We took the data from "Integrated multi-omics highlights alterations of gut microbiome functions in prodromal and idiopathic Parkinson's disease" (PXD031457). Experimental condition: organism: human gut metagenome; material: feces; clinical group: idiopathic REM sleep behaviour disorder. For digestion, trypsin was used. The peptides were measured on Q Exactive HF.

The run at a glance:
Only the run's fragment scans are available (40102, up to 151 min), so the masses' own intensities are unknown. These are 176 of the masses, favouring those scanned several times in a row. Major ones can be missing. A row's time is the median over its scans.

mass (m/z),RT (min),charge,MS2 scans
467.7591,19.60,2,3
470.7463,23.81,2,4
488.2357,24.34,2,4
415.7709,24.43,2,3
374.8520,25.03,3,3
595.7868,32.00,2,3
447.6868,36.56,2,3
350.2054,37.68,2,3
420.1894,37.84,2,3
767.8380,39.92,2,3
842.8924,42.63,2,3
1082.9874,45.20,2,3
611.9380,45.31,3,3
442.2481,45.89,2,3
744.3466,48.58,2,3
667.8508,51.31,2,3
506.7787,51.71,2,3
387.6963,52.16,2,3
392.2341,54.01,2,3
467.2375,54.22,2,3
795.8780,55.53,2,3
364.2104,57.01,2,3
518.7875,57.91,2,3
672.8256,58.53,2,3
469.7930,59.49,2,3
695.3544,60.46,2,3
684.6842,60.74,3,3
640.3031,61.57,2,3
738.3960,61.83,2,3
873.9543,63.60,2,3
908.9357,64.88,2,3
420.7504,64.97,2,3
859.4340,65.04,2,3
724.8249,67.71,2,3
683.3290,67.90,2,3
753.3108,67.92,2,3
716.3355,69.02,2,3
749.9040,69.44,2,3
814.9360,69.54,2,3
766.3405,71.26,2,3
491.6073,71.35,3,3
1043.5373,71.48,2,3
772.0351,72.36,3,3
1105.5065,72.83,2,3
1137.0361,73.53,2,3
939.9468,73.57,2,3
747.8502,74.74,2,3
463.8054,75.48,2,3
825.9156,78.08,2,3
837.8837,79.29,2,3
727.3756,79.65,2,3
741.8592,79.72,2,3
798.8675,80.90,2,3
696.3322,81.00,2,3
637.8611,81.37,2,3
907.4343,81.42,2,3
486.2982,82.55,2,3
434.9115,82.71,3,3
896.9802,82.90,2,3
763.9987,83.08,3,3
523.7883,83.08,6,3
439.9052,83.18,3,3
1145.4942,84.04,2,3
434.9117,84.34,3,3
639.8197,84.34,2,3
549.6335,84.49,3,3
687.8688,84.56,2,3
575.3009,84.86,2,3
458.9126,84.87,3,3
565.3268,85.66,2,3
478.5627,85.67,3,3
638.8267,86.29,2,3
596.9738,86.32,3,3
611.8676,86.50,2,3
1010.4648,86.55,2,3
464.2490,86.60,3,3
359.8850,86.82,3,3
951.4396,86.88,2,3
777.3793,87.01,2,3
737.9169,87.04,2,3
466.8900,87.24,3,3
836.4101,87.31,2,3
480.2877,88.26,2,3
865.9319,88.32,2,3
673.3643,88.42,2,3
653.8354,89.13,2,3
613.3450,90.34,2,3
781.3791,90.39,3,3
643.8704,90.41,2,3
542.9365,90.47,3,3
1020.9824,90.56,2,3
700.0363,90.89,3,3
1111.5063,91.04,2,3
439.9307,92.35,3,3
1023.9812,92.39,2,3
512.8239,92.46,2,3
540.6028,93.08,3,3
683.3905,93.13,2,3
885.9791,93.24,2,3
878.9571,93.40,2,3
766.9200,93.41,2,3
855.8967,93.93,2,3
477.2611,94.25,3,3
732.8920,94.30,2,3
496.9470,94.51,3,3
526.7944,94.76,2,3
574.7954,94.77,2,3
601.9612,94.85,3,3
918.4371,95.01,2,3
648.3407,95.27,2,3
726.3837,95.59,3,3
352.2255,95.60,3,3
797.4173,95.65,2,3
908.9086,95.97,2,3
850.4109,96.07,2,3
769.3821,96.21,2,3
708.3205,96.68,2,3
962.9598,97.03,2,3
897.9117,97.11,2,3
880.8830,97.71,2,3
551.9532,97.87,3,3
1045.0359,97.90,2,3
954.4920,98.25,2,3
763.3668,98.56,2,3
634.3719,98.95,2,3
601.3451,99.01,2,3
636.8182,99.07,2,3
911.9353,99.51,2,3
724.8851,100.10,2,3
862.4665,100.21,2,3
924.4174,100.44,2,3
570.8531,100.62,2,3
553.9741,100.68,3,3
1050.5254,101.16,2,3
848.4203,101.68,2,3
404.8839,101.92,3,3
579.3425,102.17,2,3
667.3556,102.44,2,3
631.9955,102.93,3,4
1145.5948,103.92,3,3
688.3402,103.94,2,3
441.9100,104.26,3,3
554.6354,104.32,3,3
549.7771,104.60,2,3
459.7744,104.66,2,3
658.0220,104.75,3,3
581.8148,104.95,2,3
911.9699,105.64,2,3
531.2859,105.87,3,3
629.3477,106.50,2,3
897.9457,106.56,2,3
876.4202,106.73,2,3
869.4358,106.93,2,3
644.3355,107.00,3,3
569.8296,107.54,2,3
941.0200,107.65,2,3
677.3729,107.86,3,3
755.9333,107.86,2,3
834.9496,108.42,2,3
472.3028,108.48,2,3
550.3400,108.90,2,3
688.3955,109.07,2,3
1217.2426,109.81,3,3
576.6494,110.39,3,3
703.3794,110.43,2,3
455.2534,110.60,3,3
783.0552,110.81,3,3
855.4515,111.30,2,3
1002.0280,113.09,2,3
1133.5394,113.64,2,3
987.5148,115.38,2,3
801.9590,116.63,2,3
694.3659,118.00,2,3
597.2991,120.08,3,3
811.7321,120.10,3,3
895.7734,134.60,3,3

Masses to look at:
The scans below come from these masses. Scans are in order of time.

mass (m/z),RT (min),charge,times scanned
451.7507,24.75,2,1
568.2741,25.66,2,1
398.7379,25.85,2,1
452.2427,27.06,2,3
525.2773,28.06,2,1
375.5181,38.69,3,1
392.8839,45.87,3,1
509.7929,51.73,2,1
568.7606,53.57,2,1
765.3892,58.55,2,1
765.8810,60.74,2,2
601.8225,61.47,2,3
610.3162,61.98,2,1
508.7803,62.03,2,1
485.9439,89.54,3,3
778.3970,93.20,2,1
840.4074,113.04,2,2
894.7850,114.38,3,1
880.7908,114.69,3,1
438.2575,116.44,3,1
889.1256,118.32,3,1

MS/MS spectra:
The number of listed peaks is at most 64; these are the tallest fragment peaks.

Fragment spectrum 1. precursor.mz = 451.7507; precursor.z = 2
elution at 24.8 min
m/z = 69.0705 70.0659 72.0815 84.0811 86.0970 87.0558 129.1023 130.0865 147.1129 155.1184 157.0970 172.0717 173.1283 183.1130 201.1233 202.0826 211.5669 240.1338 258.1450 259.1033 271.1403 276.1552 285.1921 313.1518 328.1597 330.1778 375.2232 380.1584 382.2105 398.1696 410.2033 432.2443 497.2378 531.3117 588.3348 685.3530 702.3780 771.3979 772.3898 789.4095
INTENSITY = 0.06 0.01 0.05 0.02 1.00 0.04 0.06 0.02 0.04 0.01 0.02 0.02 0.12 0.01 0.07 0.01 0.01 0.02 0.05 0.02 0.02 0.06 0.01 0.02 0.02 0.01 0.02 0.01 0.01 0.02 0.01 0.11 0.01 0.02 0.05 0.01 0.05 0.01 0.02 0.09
Suggested sequence: LSNGVGVEK (confidence 99%)
Explained peaks:
72.08,imm(V)
84.08,imm(K-NH3)
86.10,imm(L/I)
87.06,imm(N)
129.10,y1-H2O
130.09,y1-NH3
147.11,y1
157.10,internal GV
172.07,internal NG
173.13,a2
183.11,b2-H2O
201.12,b2
202.08,internal SN
258.15,y2-H2O
259.10,internal SNG
271.14,internal NGV
276.16,y2
328.16,internal NGVG
375.22,y3
432.24,y4
531.31,y5
588.33,y6
685.35,y7-NH3
702.38,y7
771.40,y8-H2O
772.39,y8-NH3
789.41,y8

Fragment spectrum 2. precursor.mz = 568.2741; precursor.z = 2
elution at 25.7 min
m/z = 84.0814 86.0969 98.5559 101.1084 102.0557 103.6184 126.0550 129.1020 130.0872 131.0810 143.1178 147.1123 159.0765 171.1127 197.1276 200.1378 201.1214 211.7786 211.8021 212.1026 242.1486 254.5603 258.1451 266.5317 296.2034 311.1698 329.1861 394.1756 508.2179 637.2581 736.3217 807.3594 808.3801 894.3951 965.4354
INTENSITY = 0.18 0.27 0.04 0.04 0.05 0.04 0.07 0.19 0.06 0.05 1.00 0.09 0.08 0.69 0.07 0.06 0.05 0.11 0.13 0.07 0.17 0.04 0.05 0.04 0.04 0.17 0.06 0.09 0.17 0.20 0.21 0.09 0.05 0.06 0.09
Suggested sequence: AVASAVENC(+57.02)SK (confidence 99%)
Explained peaks:
84.08,imm(K-NH3)
101.11,imm(K)
102.06,imm(E)
129.10,y1-H2O
130.09,y1-NH3
131.08,internal AS-CO
143.12,a2
147.11,y1
159.08,internal AS
171.11,b2
242.15,b3
258.15,internal VAS
311.17,b4-H2O
329.19,b4
394.18,y3
508.22,y4
637.26,y5
736.32,y6
807.36,y7
894.40,y8
965.44,y9

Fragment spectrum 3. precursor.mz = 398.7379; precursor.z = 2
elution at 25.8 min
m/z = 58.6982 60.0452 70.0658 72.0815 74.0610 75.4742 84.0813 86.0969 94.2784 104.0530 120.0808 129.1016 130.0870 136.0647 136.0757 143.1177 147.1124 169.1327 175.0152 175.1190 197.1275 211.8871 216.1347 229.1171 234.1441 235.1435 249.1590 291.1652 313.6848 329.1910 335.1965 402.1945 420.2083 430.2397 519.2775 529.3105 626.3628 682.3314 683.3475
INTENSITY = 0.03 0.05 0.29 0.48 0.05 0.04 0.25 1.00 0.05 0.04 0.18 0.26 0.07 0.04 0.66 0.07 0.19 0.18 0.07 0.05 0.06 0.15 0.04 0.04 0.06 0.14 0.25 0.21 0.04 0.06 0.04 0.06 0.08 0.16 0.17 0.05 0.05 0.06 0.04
Suggested sequence: no peptide assigned

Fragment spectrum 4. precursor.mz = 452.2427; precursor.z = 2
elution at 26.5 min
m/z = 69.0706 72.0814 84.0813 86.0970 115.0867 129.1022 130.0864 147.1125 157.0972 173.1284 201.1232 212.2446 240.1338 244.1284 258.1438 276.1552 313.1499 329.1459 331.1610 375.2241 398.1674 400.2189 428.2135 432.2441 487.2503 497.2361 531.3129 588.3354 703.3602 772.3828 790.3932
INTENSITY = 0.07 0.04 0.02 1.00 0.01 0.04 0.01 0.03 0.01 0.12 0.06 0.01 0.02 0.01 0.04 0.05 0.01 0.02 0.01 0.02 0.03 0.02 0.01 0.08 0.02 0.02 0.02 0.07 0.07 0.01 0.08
Relative to scan 1, this peptide measures about 0.98 Da heavier. Shared peaks include scan 1's b2, y1, y2, y3, y4, y5 and y6. Shifted by that mass: scan 1's y7 to 703.36, y8 to 790.39.
Suggested sequence: LSN(+0.98)GVGVEK (confidence 99%)
Explained peaks:
72.08,imm(V)
84.08,imm(K-NH3)
86.10,imm(L/I)
129.10,y1-H2O
130.09,y1-NH3
147.11,y1
157.10,internal GV
173.13,a2
201.12,b2
258.14,y2-H2O
276.16,y2
329.15,internal N(+0.98)GVG
375.22,y3
432.24,y4
531.31,y5
588.34,y6
703.36,y7
772.38,y8-H2O
790.39,y8

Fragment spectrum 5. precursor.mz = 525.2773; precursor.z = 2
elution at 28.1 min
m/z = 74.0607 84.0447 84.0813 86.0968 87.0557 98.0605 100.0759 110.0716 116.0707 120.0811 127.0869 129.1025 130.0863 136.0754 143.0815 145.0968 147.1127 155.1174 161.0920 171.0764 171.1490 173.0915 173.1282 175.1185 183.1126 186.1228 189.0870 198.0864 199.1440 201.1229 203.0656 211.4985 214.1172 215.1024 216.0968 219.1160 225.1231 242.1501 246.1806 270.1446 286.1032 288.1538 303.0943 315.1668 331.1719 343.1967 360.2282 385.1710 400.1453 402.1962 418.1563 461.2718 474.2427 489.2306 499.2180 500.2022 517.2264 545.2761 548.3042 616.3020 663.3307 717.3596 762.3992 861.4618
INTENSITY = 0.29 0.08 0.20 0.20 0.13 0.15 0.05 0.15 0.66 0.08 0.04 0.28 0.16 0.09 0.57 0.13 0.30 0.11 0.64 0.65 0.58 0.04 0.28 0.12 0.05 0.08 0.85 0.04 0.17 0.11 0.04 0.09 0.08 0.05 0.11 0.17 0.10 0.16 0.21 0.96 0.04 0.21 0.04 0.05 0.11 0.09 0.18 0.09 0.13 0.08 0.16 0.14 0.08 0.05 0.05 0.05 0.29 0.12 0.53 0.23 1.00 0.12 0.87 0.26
Suggested sequence: STVVDSTNVK (confidence 99%)
Explained peaks:
74.06,imm(T)
84.08,imm(K-NH3)
87.06,imm(N)
129.10,y1-H2O
130.09,y1-NH3
147.11,y1
161.09,a2
171.08,b2-H2O
171.15,internal VV-CO
173.13,internal TV-CO
183.11,internal TV-H2O
186.12,internal NV-CO
189.09,b2
198.09,internal TN-H2O
199.14,internal VV
201.12,internal TV
203.07,internal DS
214.12,internal NV
215.10,internal VD
216.10,internal TN
246.18,y2
270.14,b3-H2O
288.15,b3
315.17,internal TNV
343.20,y3-NH3
360.23,y3
402.20,internal STNV
418.16,internal DSTN
461.27,y4
548.30,y5
663.33,y6
762.40,y7
861.46,y8

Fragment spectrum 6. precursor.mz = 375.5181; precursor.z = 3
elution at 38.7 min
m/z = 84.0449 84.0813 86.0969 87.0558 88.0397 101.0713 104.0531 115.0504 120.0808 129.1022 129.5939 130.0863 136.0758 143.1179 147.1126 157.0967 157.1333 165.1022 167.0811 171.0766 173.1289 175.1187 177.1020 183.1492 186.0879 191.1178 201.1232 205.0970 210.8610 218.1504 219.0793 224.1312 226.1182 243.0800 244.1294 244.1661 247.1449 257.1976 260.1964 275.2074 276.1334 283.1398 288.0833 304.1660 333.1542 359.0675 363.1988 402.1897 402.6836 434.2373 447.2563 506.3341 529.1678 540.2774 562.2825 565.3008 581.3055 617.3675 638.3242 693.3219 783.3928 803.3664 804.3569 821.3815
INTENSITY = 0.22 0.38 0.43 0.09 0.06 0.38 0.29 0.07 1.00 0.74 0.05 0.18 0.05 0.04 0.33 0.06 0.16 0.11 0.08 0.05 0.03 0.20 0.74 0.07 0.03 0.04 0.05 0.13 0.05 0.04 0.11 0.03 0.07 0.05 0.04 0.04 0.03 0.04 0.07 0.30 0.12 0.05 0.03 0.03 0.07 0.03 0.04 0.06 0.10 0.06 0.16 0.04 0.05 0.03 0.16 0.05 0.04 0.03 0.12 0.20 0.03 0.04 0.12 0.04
Suggested sequence: VGFQMDGDKK (confidence 99%)
Explained peaks:
84.04,imm(Q-NH3)
84.08,imm(K-NH3)
88.04,imm(D)
101.07,imm(Q)
104.05,imm(M)
120.08,imm(F)
129.10,a2
129.59,y2-NH3^2
130.09,y1-NH3
147.11,y1
157.10,b2
177.10,internal GF-CO
205.10,internal GF
224.13,y4^2
244.13,internal DK
257.20,y2-H2O
275.21,y2
276.13,internal FQ
288.08,internal DGD
304.17,b3
333.15,internal GFQ
402.19,y7-H2O^2
402.68,y7-NH3^2
447.26,y4
562.28,y5
693.32,y6
803.37,y7-H2O
804.36,y7-NH3
821.38,y7

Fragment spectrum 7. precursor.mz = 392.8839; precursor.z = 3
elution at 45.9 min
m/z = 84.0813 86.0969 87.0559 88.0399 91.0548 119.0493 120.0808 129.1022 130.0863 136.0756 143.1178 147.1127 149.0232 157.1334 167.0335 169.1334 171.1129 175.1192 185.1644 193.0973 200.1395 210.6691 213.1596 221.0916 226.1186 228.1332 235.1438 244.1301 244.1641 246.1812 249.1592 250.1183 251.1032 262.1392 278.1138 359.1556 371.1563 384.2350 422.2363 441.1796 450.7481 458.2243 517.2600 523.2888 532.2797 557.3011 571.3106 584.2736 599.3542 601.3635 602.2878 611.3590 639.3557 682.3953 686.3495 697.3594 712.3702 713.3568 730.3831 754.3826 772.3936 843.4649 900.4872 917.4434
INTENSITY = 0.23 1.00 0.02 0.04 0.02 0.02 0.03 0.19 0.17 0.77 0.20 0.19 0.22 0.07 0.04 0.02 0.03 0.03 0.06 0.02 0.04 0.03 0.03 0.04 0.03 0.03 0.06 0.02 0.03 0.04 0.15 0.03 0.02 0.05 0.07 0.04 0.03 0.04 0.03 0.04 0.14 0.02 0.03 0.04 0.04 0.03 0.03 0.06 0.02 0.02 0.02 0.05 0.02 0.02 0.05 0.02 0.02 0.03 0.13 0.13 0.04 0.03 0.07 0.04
Suggested sequence: IYGIGRPSADK (confidence 99%)
Explained peaks:
84.08,imm(K-NH3)
86.10,imm(L/I)
88.04,imm(D)
129.10,y1-H2O
130.09,y1-NH3
136.08,imm(Y)
143.12,internal GI-CO
147.11,y1
171.11,internal GI
193.10,internal YG-CO
221.09,internal YG
228.13,internal GIG
244.13,y2-H2O
249.16,a2
262.14,y2
371.16,internal PSAD
384.24,internal GIGR
422.24,y8^2
450.75,y9^2
517.26,y5
532.28,y10^2
712.37,y7-H2O
713.36,y7-NH3
730.38,y7
843.46,y8
900.49,y9

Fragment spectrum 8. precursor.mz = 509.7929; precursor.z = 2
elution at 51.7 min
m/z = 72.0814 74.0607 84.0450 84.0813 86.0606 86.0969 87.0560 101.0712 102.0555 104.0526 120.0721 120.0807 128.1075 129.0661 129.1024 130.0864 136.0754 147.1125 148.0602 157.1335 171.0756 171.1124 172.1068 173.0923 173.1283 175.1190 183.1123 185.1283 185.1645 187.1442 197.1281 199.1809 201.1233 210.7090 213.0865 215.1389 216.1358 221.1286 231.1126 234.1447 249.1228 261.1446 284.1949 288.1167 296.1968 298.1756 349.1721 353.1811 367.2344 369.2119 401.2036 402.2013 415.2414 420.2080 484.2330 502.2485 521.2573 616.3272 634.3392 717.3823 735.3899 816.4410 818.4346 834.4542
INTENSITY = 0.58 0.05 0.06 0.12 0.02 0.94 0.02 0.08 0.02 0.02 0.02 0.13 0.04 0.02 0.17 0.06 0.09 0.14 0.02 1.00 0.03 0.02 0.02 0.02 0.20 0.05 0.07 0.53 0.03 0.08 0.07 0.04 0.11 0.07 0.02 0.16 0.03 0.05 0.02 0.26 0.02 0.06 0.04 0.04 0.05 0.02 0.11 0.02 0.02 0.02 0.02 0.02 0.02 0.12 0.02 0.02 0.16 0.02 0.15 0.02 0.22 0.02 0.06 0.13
Suggested sequence: AIVTLTADSK (confidence 99%)
Explained peaks:
72.08,imm(V)
74.06,imm(T)
84.08,imm(K-NH3)
86.10,imm(L/I)
129.10,y1-H2O
130.09,y1-NH3
147.11,y1
157.13,a2
173.09,internal TA
173.13,internal VT-CO
183.11,internal VT-H2O
185.13,b2
187.14,internal TL-CO
197.13,internal TL-H2O
201.12,internal VT
215.14,internal TL
216.14,y2-H2O
234.14,y2
284.19,b3
288.12,internal TAD
349.17,y3
367.23,b4-H2O
401.20,internal LTAD
402.20,y4-H2O
420.21,y4
521.26,y5
616.33,y6-H2O
634.34,y6
717.38,y7-H2O
735.39,y7
816.44,y8-H2O
834.45,y8

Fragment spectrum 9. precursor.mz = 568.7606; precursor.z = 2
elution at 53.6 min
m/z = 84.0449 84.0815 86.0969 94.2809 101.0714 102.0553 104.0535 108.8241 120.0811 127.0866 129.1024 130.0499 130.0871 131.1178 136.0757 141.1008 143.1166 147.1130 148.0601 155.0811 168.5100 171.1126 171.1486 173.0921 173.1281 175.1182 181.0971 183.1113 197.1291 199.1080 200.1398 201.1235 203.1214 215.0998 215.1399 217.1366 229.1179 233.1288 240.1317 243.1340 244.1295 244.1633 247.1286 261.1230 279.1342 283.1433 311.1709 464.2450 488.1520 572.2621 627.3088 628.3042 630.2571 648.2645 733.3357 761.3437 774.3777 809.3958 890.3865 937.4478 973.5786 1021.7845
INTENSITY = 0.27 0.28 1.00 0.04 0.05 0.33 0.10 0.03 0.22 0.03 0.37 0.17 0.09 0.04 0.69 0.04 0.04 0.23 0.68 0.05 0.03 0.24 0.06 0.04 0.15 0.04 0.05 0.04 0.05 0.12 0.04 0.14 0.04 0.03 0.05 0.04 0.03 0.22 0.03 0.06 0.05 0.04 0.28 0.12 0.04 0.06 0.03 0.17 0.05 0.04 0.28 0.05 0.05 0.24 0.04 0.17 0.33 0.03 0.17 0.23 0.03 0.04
Suggested sequence: KDDASMIEVE (confidence 99%)
Explained peaks:
84.04,imm(E-H2O)
84.08,imm(K-NH3)
86.10,imm(L/I)
102.06,imm(E)
104.05,imm(M)
130.05,y1-H2O
148.06,y1
229.12,y2-H2O
244.13,b2
247.13,y2
630.26,b6-H2O
648.26,b6
761.34,b7
890.39,b8

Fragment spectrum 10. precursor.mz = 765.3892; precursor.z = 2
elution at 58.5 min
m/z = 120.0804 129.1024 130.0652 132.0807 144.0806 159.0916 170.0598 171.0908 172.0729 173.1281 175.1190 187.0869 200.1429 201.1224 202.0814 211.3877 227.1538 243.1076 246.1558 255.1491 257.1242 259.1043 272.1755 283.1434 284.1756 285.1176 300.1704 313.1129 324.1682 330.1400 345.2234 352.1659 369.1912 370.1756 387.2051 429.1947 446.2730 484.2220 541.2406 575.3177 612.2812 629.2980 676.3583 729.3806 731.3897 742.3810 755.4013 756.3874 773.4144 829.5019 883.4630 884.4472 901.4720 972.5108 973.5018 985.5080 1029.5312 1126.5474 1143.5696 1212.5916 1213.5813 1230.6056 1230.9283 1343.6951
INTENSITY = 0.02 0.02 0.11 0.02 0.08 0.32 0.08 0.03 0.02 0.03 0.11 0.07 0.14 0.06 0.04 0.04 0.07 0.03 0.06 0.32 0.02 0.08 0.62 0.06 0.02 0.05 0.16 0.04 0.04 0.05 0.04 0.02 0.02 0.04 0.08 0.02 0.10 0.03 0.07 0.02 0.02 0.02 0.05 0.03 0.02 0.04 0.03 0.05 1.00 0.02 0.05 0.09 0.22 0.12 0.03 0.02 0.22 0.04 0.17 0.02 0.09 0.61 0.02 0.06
Suggested sequence: WLSNGAQPTETVAR (confidence 99%)
Explained peaks:
159.09,imm(W)
172.07,internal NG
173.13,internal LS-CO
175.12,y1
201.12,internal LS
202.08,internal SN
243.11,internal NGA
246.16,y2
257.12,internal GAQ
259.10,internal SNG
272.18,a2
300.17,b2
330.14,internal SNGA
345.22,y3
369.19,b3-H2O
387.21,b3
429.19,internal PTET
446.27,y4
484.22,b4-NH3
541.24,b5-NH3
575.32,y5
612.28,b6-NH3
629.30,b6
676.36,y6
755.40,y7-H2O
756.39,precursor-H2O^2
773.41,y7
883.46,y8-H2O
884.45,y8-NH3
901.47,y8
972.51,y9
1029.53,y10
1126.55,y11-NH3
1143.57,y11
1212.59,y12-H2O
1213.58,y12-NH3
1230.61,y12
1343.70,y13

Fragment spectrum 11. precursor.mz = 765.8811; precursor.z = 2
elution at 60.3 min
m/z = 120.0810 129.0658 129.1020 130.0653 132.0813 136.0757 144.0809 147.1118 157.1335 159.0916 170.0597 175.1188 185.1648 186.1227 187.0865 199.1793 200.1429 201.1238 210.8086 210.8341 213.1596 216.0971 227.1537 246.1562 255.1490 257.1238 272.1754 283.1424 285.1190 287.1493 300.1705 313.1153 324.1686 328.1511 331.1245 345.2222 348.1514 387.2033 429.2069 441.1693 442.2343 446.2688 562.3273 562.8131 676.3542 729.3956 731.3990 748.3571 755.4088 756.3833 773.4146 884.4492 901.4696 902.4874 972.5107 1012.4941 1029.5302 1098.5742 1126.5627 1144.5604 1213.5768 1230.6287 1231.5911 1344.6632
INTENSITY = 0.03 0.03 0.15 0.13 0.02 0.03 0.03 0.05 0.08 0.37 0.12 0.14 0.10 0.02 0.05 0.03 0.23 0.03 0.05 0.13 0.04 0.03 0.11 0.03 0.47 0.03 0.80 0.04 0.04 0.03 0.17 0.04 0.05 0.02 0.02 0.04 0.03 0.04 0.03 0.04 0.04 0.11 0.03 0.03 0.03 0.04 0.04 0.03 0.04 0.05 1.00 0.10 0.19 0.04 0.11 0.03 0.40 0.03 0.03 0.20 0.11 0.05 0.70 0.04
Compared with scan 10, this peptide measures about 0.98 Da heavier. Recurring here: that scan's y2, y3, y4, y6, y7, y8, y9 and y10. Moved by the same mass: that scan's y11 to 1144.56, y12 to 1231.59, y13 to 1344.66.
Suggested sequence: WLSN(+0.98)GAQPTETVAR (confidence 99%)
Explained peaks:
129.07,internal GA
159.09,imm(W)
175.12,y1
201.12,internal LS
246.16,y2
257.12,internal GAQ
272.18,a2
300.17,b2
328.15,internal PTE
331.12,internal SN(+0.98)GA
345.22,y3
387.20,b3
442.23,y8-H2O^2
446.27,y4
676.35,y6
755.41,y7-H2O
756.38,y7-NH3
773.41,y7
884.45,y8-NH3
901.47,y8
972.51,y9
1012.49,y10-NH3
1029.53,y10
1144.56,y11
1213.58,y12-H2O
1231.59,y12
1344.66,y13

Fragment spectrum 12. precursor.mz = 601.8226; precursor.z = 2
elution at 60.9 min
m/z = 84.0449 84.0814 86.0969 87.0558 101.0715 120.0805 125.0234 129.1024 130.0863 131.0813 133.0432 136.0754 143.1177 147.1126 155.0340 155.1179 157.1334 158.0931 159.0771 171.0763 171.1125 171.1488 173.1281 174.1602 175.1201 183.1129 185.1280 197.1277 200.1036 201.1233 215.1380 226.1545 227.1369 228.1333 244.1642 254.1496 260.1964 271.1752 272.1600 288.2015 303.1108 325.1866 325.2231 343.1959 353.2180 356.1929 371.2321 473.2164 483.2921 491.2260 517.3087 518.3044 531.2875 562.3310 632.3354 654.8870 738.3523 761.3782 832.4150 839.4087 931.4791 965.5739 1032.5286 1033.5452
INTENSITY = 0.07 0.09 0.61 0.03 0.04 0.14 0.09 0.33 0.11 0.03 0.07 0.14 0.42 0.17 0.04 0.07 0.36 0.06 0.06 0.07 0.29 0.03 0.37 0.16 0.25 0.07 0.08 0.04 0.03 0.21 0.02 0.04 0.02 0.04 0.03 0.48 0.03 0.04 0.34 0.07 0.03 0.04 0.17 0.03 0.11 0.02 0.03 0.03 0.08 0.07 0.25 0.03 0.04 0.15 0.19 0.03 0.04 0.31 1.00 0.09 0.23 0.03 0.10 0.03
Suggested sequence: GLTVAEDTQLR (confidence 99%)
Explained peaks:
84.04,imm(E-H2O)
86.10,imm(L/I)
101.07,imm(Q)
143.12,a2
158.09,y1-NH3
171.11,b2
173.13,internal TV-CO
175.12,y1
183.11,internal TV-H2O
197.13,internal LT-H2O
201.12,internal TV
215.14,internal LT
244.16,a3
254.15,b3-H2O
271.18,y2-NH3
272.16,b3
288.20,y2
325.19,internal TQL-H2O
343.20,internal TQL
353.22,b4-H2O
371.23,b4
517.31,y4
632.34,y5
761.38,y6
832.42,y7
931.48,y8
1032.53,y9

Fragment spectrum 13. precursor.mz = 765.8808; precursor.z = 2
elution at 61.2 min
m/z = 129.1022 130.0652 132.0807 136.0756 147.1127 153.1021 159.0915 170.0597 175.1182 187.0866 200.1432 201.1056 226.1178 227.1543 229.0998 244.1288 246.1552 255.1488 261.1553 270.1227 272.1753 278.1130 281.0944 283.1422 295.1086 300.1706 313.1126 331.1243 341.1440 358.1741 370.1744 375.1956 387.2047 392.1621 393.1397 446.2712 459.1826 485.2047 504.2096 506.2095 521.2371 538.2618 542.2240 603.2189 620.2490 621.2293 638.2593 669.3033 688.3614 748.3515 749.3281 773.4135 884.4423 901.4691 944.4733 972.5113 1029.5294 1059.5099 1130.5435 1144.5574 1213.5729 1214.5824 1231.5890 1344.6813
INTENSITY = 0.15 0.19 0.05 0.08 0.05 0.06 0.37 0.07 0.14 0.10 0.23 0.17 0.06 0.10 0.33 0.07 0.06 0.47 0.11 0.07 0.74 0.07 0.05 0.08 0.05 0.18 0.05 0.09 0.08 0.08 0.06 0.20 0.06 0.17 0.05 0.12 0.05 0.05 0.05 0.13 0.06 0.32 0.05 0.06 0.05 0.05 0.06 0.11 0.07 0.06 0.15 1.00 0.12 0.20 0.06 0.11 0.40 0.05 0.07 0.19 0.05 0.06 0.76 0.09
The same precursor as scan 11. Shared peaks include that scan's y4, y7, y8, y9, y10, y11, y12 and y13.
Suggested sequence: WLSN(+0.98)GAQPTETVAR (confidence 99%)
Explained peaks:
159.09,imm(W)
175.12,y1
226.12,internal QP
246.16,y2
272.18,a2
300.17,b2
331.12,internal SN(+0.98)GA
387.20,b3
446.27,y4
485.20,b4-NH3
542.22,b5-NH3
773.41,y7
884.44,y8-NH3
901.47,y8
972.51,y9
1029.53,y10
1144.56,y11
1213.57,y12-H2O
1214.58,y12-H2O isotope
1231.59,y12
1344.68,y13

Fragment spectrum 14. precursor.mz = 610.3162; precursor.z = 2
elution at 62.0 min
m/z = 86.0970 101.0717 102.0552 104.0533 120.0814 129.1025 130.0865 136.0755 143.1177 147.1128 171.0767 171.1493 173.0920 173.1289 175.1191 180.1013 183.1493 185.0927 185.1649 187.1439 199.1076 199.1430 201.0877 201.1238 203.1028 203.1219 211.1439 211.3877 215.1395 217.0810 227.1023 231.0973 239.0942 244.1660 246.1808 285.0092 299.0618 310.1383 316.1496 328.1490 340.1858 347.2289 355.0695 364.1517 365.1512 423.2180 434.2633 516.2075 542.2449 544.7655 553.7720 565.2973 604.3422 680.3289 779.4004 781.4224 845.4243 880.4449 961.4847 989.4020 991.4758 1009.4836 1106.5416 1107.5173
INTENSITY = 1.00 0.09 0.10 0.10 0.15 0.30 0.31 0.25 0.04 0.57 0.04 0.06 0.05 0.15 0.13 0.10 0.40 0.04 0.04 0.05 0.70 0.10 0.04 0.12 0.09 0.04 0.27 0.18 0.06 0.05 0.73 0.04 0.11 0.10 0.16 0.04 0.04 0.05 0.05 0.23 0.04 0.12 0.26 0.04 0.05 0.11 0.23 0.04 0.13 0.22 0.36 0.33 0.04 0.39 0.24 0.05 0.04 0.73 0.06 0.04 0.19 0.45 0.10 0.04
Suggested sequence: LPETVDMSTVK (confidence 99%)
Explained peaks:
86.10,imm(L/I)
102.06,imm(E)
104.05,imm(M)
129.10,y1-H2O
130.09,y1-NH3
147.11,y1
173.13,internal TV-CO
183.15,a2
199.11,internal PE-CO
201.12,internal TV
203.10,internal ET-CO
211.14,b2
227.10,internal PE
231.10,internal ET
246.18,y2
310.14,internal PET-H2O
316.15,internal TVD
328.15,internal PET
340.19,b3
347.23,y3
423.22,b4-H2O
434.26,y4
542.24,internal PETVD
544.77,y10-H2O^2
553.77,y10^2
565.30,y5
680.33,y6
779.40,y7
880.44,y8
991.48,y9-H2O
1009.48,y9
1106.54,y10

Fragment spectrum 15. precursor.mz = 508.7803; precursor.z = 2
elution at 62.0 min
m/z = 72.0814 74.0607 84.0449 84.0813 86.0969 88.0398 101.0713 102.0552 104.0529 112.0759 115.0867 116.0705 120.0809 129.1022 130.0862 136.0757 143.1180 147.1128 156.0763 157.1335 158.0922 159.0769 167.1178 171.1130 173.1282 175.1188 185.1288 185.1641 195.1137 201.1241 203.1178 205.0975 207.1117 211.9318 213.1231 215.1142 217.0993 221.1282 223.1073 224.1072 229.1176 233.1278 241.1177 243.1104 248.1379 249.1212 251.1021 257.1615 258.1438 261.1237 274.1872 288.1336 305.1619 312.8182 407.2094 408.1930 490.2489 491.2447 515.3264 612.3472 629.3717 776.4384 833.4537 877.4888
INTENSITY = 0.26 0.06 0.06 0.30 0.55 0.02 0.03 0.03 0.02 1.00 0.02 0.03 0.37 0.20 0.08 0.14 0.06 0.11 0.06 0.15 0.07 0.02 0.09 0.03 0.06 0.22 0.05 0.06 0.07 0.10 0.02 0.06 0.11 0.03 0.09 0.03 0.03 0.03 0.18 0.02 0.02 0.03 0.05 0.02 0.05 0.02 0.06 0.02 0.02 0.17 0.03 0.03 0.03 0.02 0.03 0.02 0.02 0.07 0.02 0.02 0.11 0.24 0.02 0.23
Suggested sequence: (+42.01)-PTFNQLVR (confidence 99%)
Explained peaks:
72.08,imm(V)
74.06,imm(T)
84.04,imm(Q-NH3)
86.10,imm(L/I)
101.07,imm(Q)
112.08,a1
120.08,imm(F)
158.09,y1-NH3
175.12,y1
213.12,a2
215.11,internal NQ-CO
221.13,internal TF-CO
223.11,b2-H2O
241.12,b2
243.11,internal NQ
249.12,internal TF
257.16,y2-NH3
274.19,y2
515.33,y4
612.35,y5-NH3
629.37,y5
776.44,y6
877.49,y7

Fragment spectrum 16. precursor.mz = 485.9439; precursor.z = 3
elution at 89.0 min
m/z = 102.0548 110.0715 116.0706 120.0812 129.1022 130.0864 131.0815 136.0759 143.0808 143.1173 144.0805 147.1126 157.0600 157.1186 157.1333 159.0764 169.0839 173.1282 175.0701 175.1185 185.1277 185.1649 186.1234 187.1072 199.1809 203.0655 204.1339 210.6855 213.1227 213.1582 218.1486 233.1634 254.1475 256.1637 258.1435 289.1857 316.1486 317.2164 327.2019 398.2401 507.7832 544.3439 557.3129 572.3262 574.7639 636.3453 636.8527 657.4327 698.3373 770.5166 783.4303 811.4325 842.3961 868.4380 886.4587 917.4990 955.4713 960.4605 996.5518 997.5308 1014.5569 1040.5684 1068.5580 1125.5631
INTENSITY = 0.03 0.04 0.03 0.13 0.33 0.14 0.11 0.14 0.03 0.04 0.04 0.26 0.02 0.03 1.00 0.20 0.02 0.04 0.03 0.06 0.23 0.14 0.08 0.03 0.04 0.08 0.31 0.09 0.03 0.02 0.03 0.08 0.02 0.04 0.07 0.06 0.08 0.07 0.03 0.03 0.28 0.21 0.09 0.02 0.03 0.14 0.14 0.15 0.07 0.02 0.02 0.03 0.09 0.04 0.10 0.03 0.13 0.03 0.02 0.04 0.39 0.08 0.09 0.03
Suggested sequence: AISAVPSRDELLGK (confidence 99%)
Explained peaks:
102.05,imm(E)
129.10,y1-H2O
130.09,y1-NH3
131.08,internal SA-CO
147.11,y1
157.13,a2
159.08,internal SA
185.13,b2
186.12,y2-H2O
187.11,y2-NH3
204.13,y2
254.15,b3-H2O
258.14,internal SAV
317.22,y3
507.78,y9^2
557.31,y10^2
636.35,y12^2
636.85,y12^2 isotope
917.50,y8
996.55,y9-H2O
997.53,y9-NH3
1014.56,y9

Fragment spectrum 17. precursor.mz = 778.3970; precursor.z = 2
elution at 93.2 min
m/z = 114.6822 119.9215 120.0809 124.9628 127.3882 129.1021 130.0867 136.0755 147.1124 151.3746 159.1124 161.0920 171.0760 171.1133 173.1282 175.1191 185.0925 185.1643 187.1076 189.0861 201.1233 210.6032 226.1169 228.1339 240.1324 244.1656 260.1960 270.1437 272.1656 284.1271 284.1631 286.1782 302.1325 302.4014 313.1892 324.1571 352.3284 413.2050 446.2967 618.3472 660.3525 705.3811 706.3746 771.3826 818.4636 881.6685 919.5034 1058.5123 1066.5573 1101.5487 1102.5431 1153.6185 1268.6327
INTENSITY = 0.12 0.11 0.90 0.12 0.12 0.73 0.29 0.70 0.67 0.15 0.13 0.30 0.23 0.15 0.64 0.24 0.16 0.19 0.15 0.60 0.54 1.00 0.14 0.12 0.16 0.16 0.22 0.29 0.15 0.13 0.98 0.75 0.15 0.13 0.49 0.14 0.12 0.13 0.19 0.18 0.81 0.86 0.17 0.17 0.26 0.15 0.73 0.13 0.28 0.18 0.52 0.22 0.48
Suggested sequence: TSVDSFTISGDSVLK (confidence 99%)
Explained peaks:
120.08,imm(F)
129.10,y1-H2O
130.09,y1-NH3
147.11,y1
161.09,a2
171.08,b2-H2O
189.09,b2
260.20,y2
270.14,b3-H2O
302.13,internal SVD
446.30,y4
618.35,y6
705.38,y7
818.46,y8
919.50,y9
1066.56,y10
1153.62,y11
1268.63,y12

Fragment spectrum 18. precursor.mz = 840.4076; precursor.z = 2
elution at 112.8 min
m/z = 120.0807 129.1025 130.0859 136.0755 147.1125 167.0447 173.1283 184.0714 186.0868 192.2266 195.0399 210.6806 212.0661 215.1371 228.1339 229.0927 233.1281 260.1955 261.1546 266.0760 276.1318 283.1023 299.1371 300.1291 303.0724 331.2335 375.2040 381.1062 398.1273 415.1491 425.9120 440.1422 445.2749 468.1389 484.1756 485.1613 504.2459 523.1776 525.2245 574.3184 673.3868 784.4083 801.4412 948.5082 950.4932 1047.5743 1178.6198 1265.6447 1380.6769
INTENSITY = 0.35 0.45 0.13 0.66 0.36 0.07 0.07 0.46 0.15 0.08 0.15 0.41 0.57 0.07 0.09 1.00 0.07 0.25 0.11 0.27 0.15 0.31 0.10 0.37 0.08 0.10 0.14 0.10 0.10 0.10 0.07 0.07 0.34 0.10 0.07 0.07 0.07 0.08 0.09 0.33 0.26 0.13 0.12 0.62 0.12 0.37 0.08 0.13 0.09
Suggested sequence: NNADSMVFQVENALK (confidence 99%)
Explained peaks:
120.08,imm(F)
129.10,y1-H2O
130.09,y1-NH3
147.11,y1
186.09,internal NA
212.07,b2-NH3
228.13,internal QV
229.09,b2
260.20,y2
276.13,internal FQ
283.10,b3-NH3
300.13,b3
331.23,y3
375.20,internal VFQ
398.13,b4-NH3
415.15,b4
445.27,y4
484.18,b5-H2O
485.16,b5-NH3
504.25,internal FQVE
574.32,y5
673.39,y6
784.41,y7-NH3
801.44,y7
948.51,y8
1047.57,y9
1178.62,y10
1265.64,y11
1380.68,y12

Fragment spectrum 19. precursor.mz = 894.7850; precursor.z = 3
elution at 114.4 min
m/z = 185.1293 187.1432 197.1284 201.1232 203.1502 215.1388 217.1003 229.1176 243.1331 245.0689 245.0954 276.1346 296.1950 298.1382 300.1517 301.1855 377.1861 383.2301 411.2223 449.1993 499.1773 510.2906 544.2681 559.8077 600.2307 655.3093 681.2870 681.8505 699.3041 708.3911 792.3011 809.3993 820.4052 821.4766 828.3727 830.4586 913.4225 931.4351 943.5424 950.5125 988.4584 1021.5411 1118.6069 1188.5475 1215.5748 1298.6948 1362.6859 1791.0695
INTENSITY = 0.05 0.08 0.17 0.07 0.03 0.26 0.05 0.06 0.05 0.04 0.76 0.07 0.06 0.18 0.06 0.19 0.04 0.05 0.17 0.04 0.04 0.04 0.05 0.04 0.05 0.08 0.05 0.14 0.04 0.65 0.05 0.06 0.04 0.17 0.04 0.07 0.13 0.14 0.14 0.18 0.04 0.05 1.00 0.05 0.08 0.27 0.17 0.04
Suggested sequence: LTVTGGN(+0.98)GETFQLPM(+15.99)PAELPTYSLK selected as M+1 (confidence 90%)
Explained peaks:
187.14,a2
197.13,b2-H2O
201.12,internal TV
215.14,b2
217.10,internal PM(+15.99)-CO
243.13,internal EL
245.10,internal PM(+15.99)
276.13,internal FQ
296.20,b3-H2O
298.14,internal PAE
411.22,internal PAEL
449.20,internal PTYS
510.29,y4
559.81,y10^2
655.31,internal PM(+15.99)PAEL
681.85,y12^2
708.39,y6
821.48,y7
913.42,b10-H2O
931.44,b10
950.51,y8
1118.61,y10
1188.55,b12-H2O
1298.69,y12-CH4SO
1362.69,y12

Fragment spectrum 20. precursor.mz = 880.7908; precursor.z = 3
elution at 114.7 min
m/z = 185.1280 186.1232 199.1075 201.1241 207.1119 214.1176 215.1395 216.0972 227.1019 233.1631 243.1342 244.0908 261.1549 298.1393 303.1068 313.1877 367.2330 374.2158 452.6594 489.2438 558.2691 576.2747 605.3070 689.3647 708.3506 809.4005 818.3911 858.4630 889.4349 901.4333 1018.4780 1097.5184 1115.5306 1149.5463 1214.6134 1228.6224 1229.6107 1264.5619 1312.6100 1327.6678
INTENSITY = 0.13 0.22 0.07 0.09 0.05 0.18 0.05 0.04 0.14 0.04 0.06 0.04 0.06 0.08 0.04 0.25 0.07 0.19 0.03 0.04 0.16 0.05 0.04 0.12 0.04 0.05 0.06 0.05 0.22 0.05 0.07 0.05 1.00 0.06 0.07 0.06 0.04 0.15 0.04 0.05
Suggested sequence: NVVVNLTGETADVVIPEAELSDAQR selected as M+1 (confidence 99%)
Explained peaks:
186.12,a2
199.11,internal PE-CO
201.12,internal LS
214.12,b2
215.14,internal LT
227.10,internal PE
243.13,internal EL
298.14,internal PEA
313.19,b3
374.22,y3
489.24,y4
558.27,y10^2
576.27,y5
689.36,y6
818.39,y7
889.43,y8
1018.48,y9
1097.52,y10-H2O
1115.53,y10
1228.62,y11
1327.67,y12

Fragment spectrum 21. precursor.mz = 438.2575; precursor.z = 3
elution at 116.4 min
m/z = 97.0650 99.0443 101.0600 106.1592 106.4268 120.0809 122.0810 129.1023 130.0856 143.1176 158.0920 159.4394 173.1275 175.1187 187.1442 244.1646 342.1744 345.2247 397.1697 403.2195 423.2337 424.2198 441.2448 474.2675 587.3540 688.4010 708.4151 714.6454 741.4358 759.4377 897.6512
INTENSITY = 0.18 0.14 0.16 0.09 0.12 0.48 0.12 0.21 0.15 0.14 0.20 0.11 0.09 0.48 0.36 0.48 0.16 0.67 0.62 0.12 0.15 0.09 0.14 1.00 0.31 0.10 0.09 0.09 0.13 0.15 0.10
Suggested sequence: QNVVLATIEGLR (confidence 99%)
Explained peaks:
158.09,y1-NH3
175.12,y1
342.17,b3
345.22,y3
423.23,b4-H2O
424.22,b4-NH3
441.24,b4
474.27,y4
587.35,y5
688.40,y6
708.42,b7-H2O
741.44,y7-H2O
759.44,y7

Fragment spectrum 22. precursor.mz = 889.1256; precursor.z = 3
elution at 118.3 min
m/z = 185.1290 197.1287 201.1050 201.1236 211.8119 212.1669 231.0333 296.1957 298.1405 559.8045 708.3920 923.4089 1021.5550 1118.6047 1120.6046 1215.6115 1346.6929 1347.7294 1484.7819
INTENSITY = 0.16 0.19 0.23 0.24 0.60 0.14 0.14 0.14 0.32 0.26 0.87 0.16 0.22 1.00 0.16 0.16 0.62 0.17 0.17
Suggested sequence: LTVTGGNGETFQLPMPAELPTYSLK selected as M+1 (confidence 60%) / something unlisted (confidence 40%)
Explained peaks:
197.13,b2-H2O
201.12,internal TV
296.20,b3-H2O
298.14,internal PAE
559.80,y10^2
708.39,y6
1021.56,y9
1118.60,y10
1346.69,y12

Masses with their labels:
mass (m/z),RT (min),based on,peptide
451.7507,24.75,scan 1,LSNGVGVEK
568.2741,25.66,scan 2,AVASAVENC(+57.02)SK
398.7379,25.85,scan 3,unassigned
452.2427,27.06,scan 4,LSN(+0.98)GVGVEK
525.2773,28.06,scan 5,STVVDSTNVK
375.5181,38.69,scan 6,VGFQMDGDKK
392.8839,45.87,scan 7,IYGIGRPSADK
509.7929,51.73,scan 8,AIVTLTADSK
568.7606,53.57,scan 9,KDDASMIEVE
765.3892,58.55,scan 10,WLSNGAQPTETVAR
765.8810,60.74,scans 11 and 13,WLSN(+0.98)GAQPTETVAR
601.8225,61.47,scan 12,GLTVAEDTQLR
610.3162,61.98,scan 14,LPETVDMSTVK
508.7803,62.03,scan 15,(+42.01)-PTFNQLVR
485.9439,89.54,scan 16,AISAVPSRDELLGK
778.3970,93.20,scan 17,TSVDSFTISGDSVLK
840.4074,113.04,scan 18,NNADSMVFQVENALK
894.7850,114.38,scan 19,LTVTGGN(+0.98)GETFQLPM(+15.99)PAELPTYSLK selected as M+1
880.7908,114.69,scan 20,NVVVNLTGETADVVIPEAELSDAQR selected as M+1
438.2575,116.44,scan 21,QNVVLATIEGLR
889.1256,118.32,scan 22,LTVTGGNGETFQLPMPAELPTYSLK selected as M+1 (uncertain)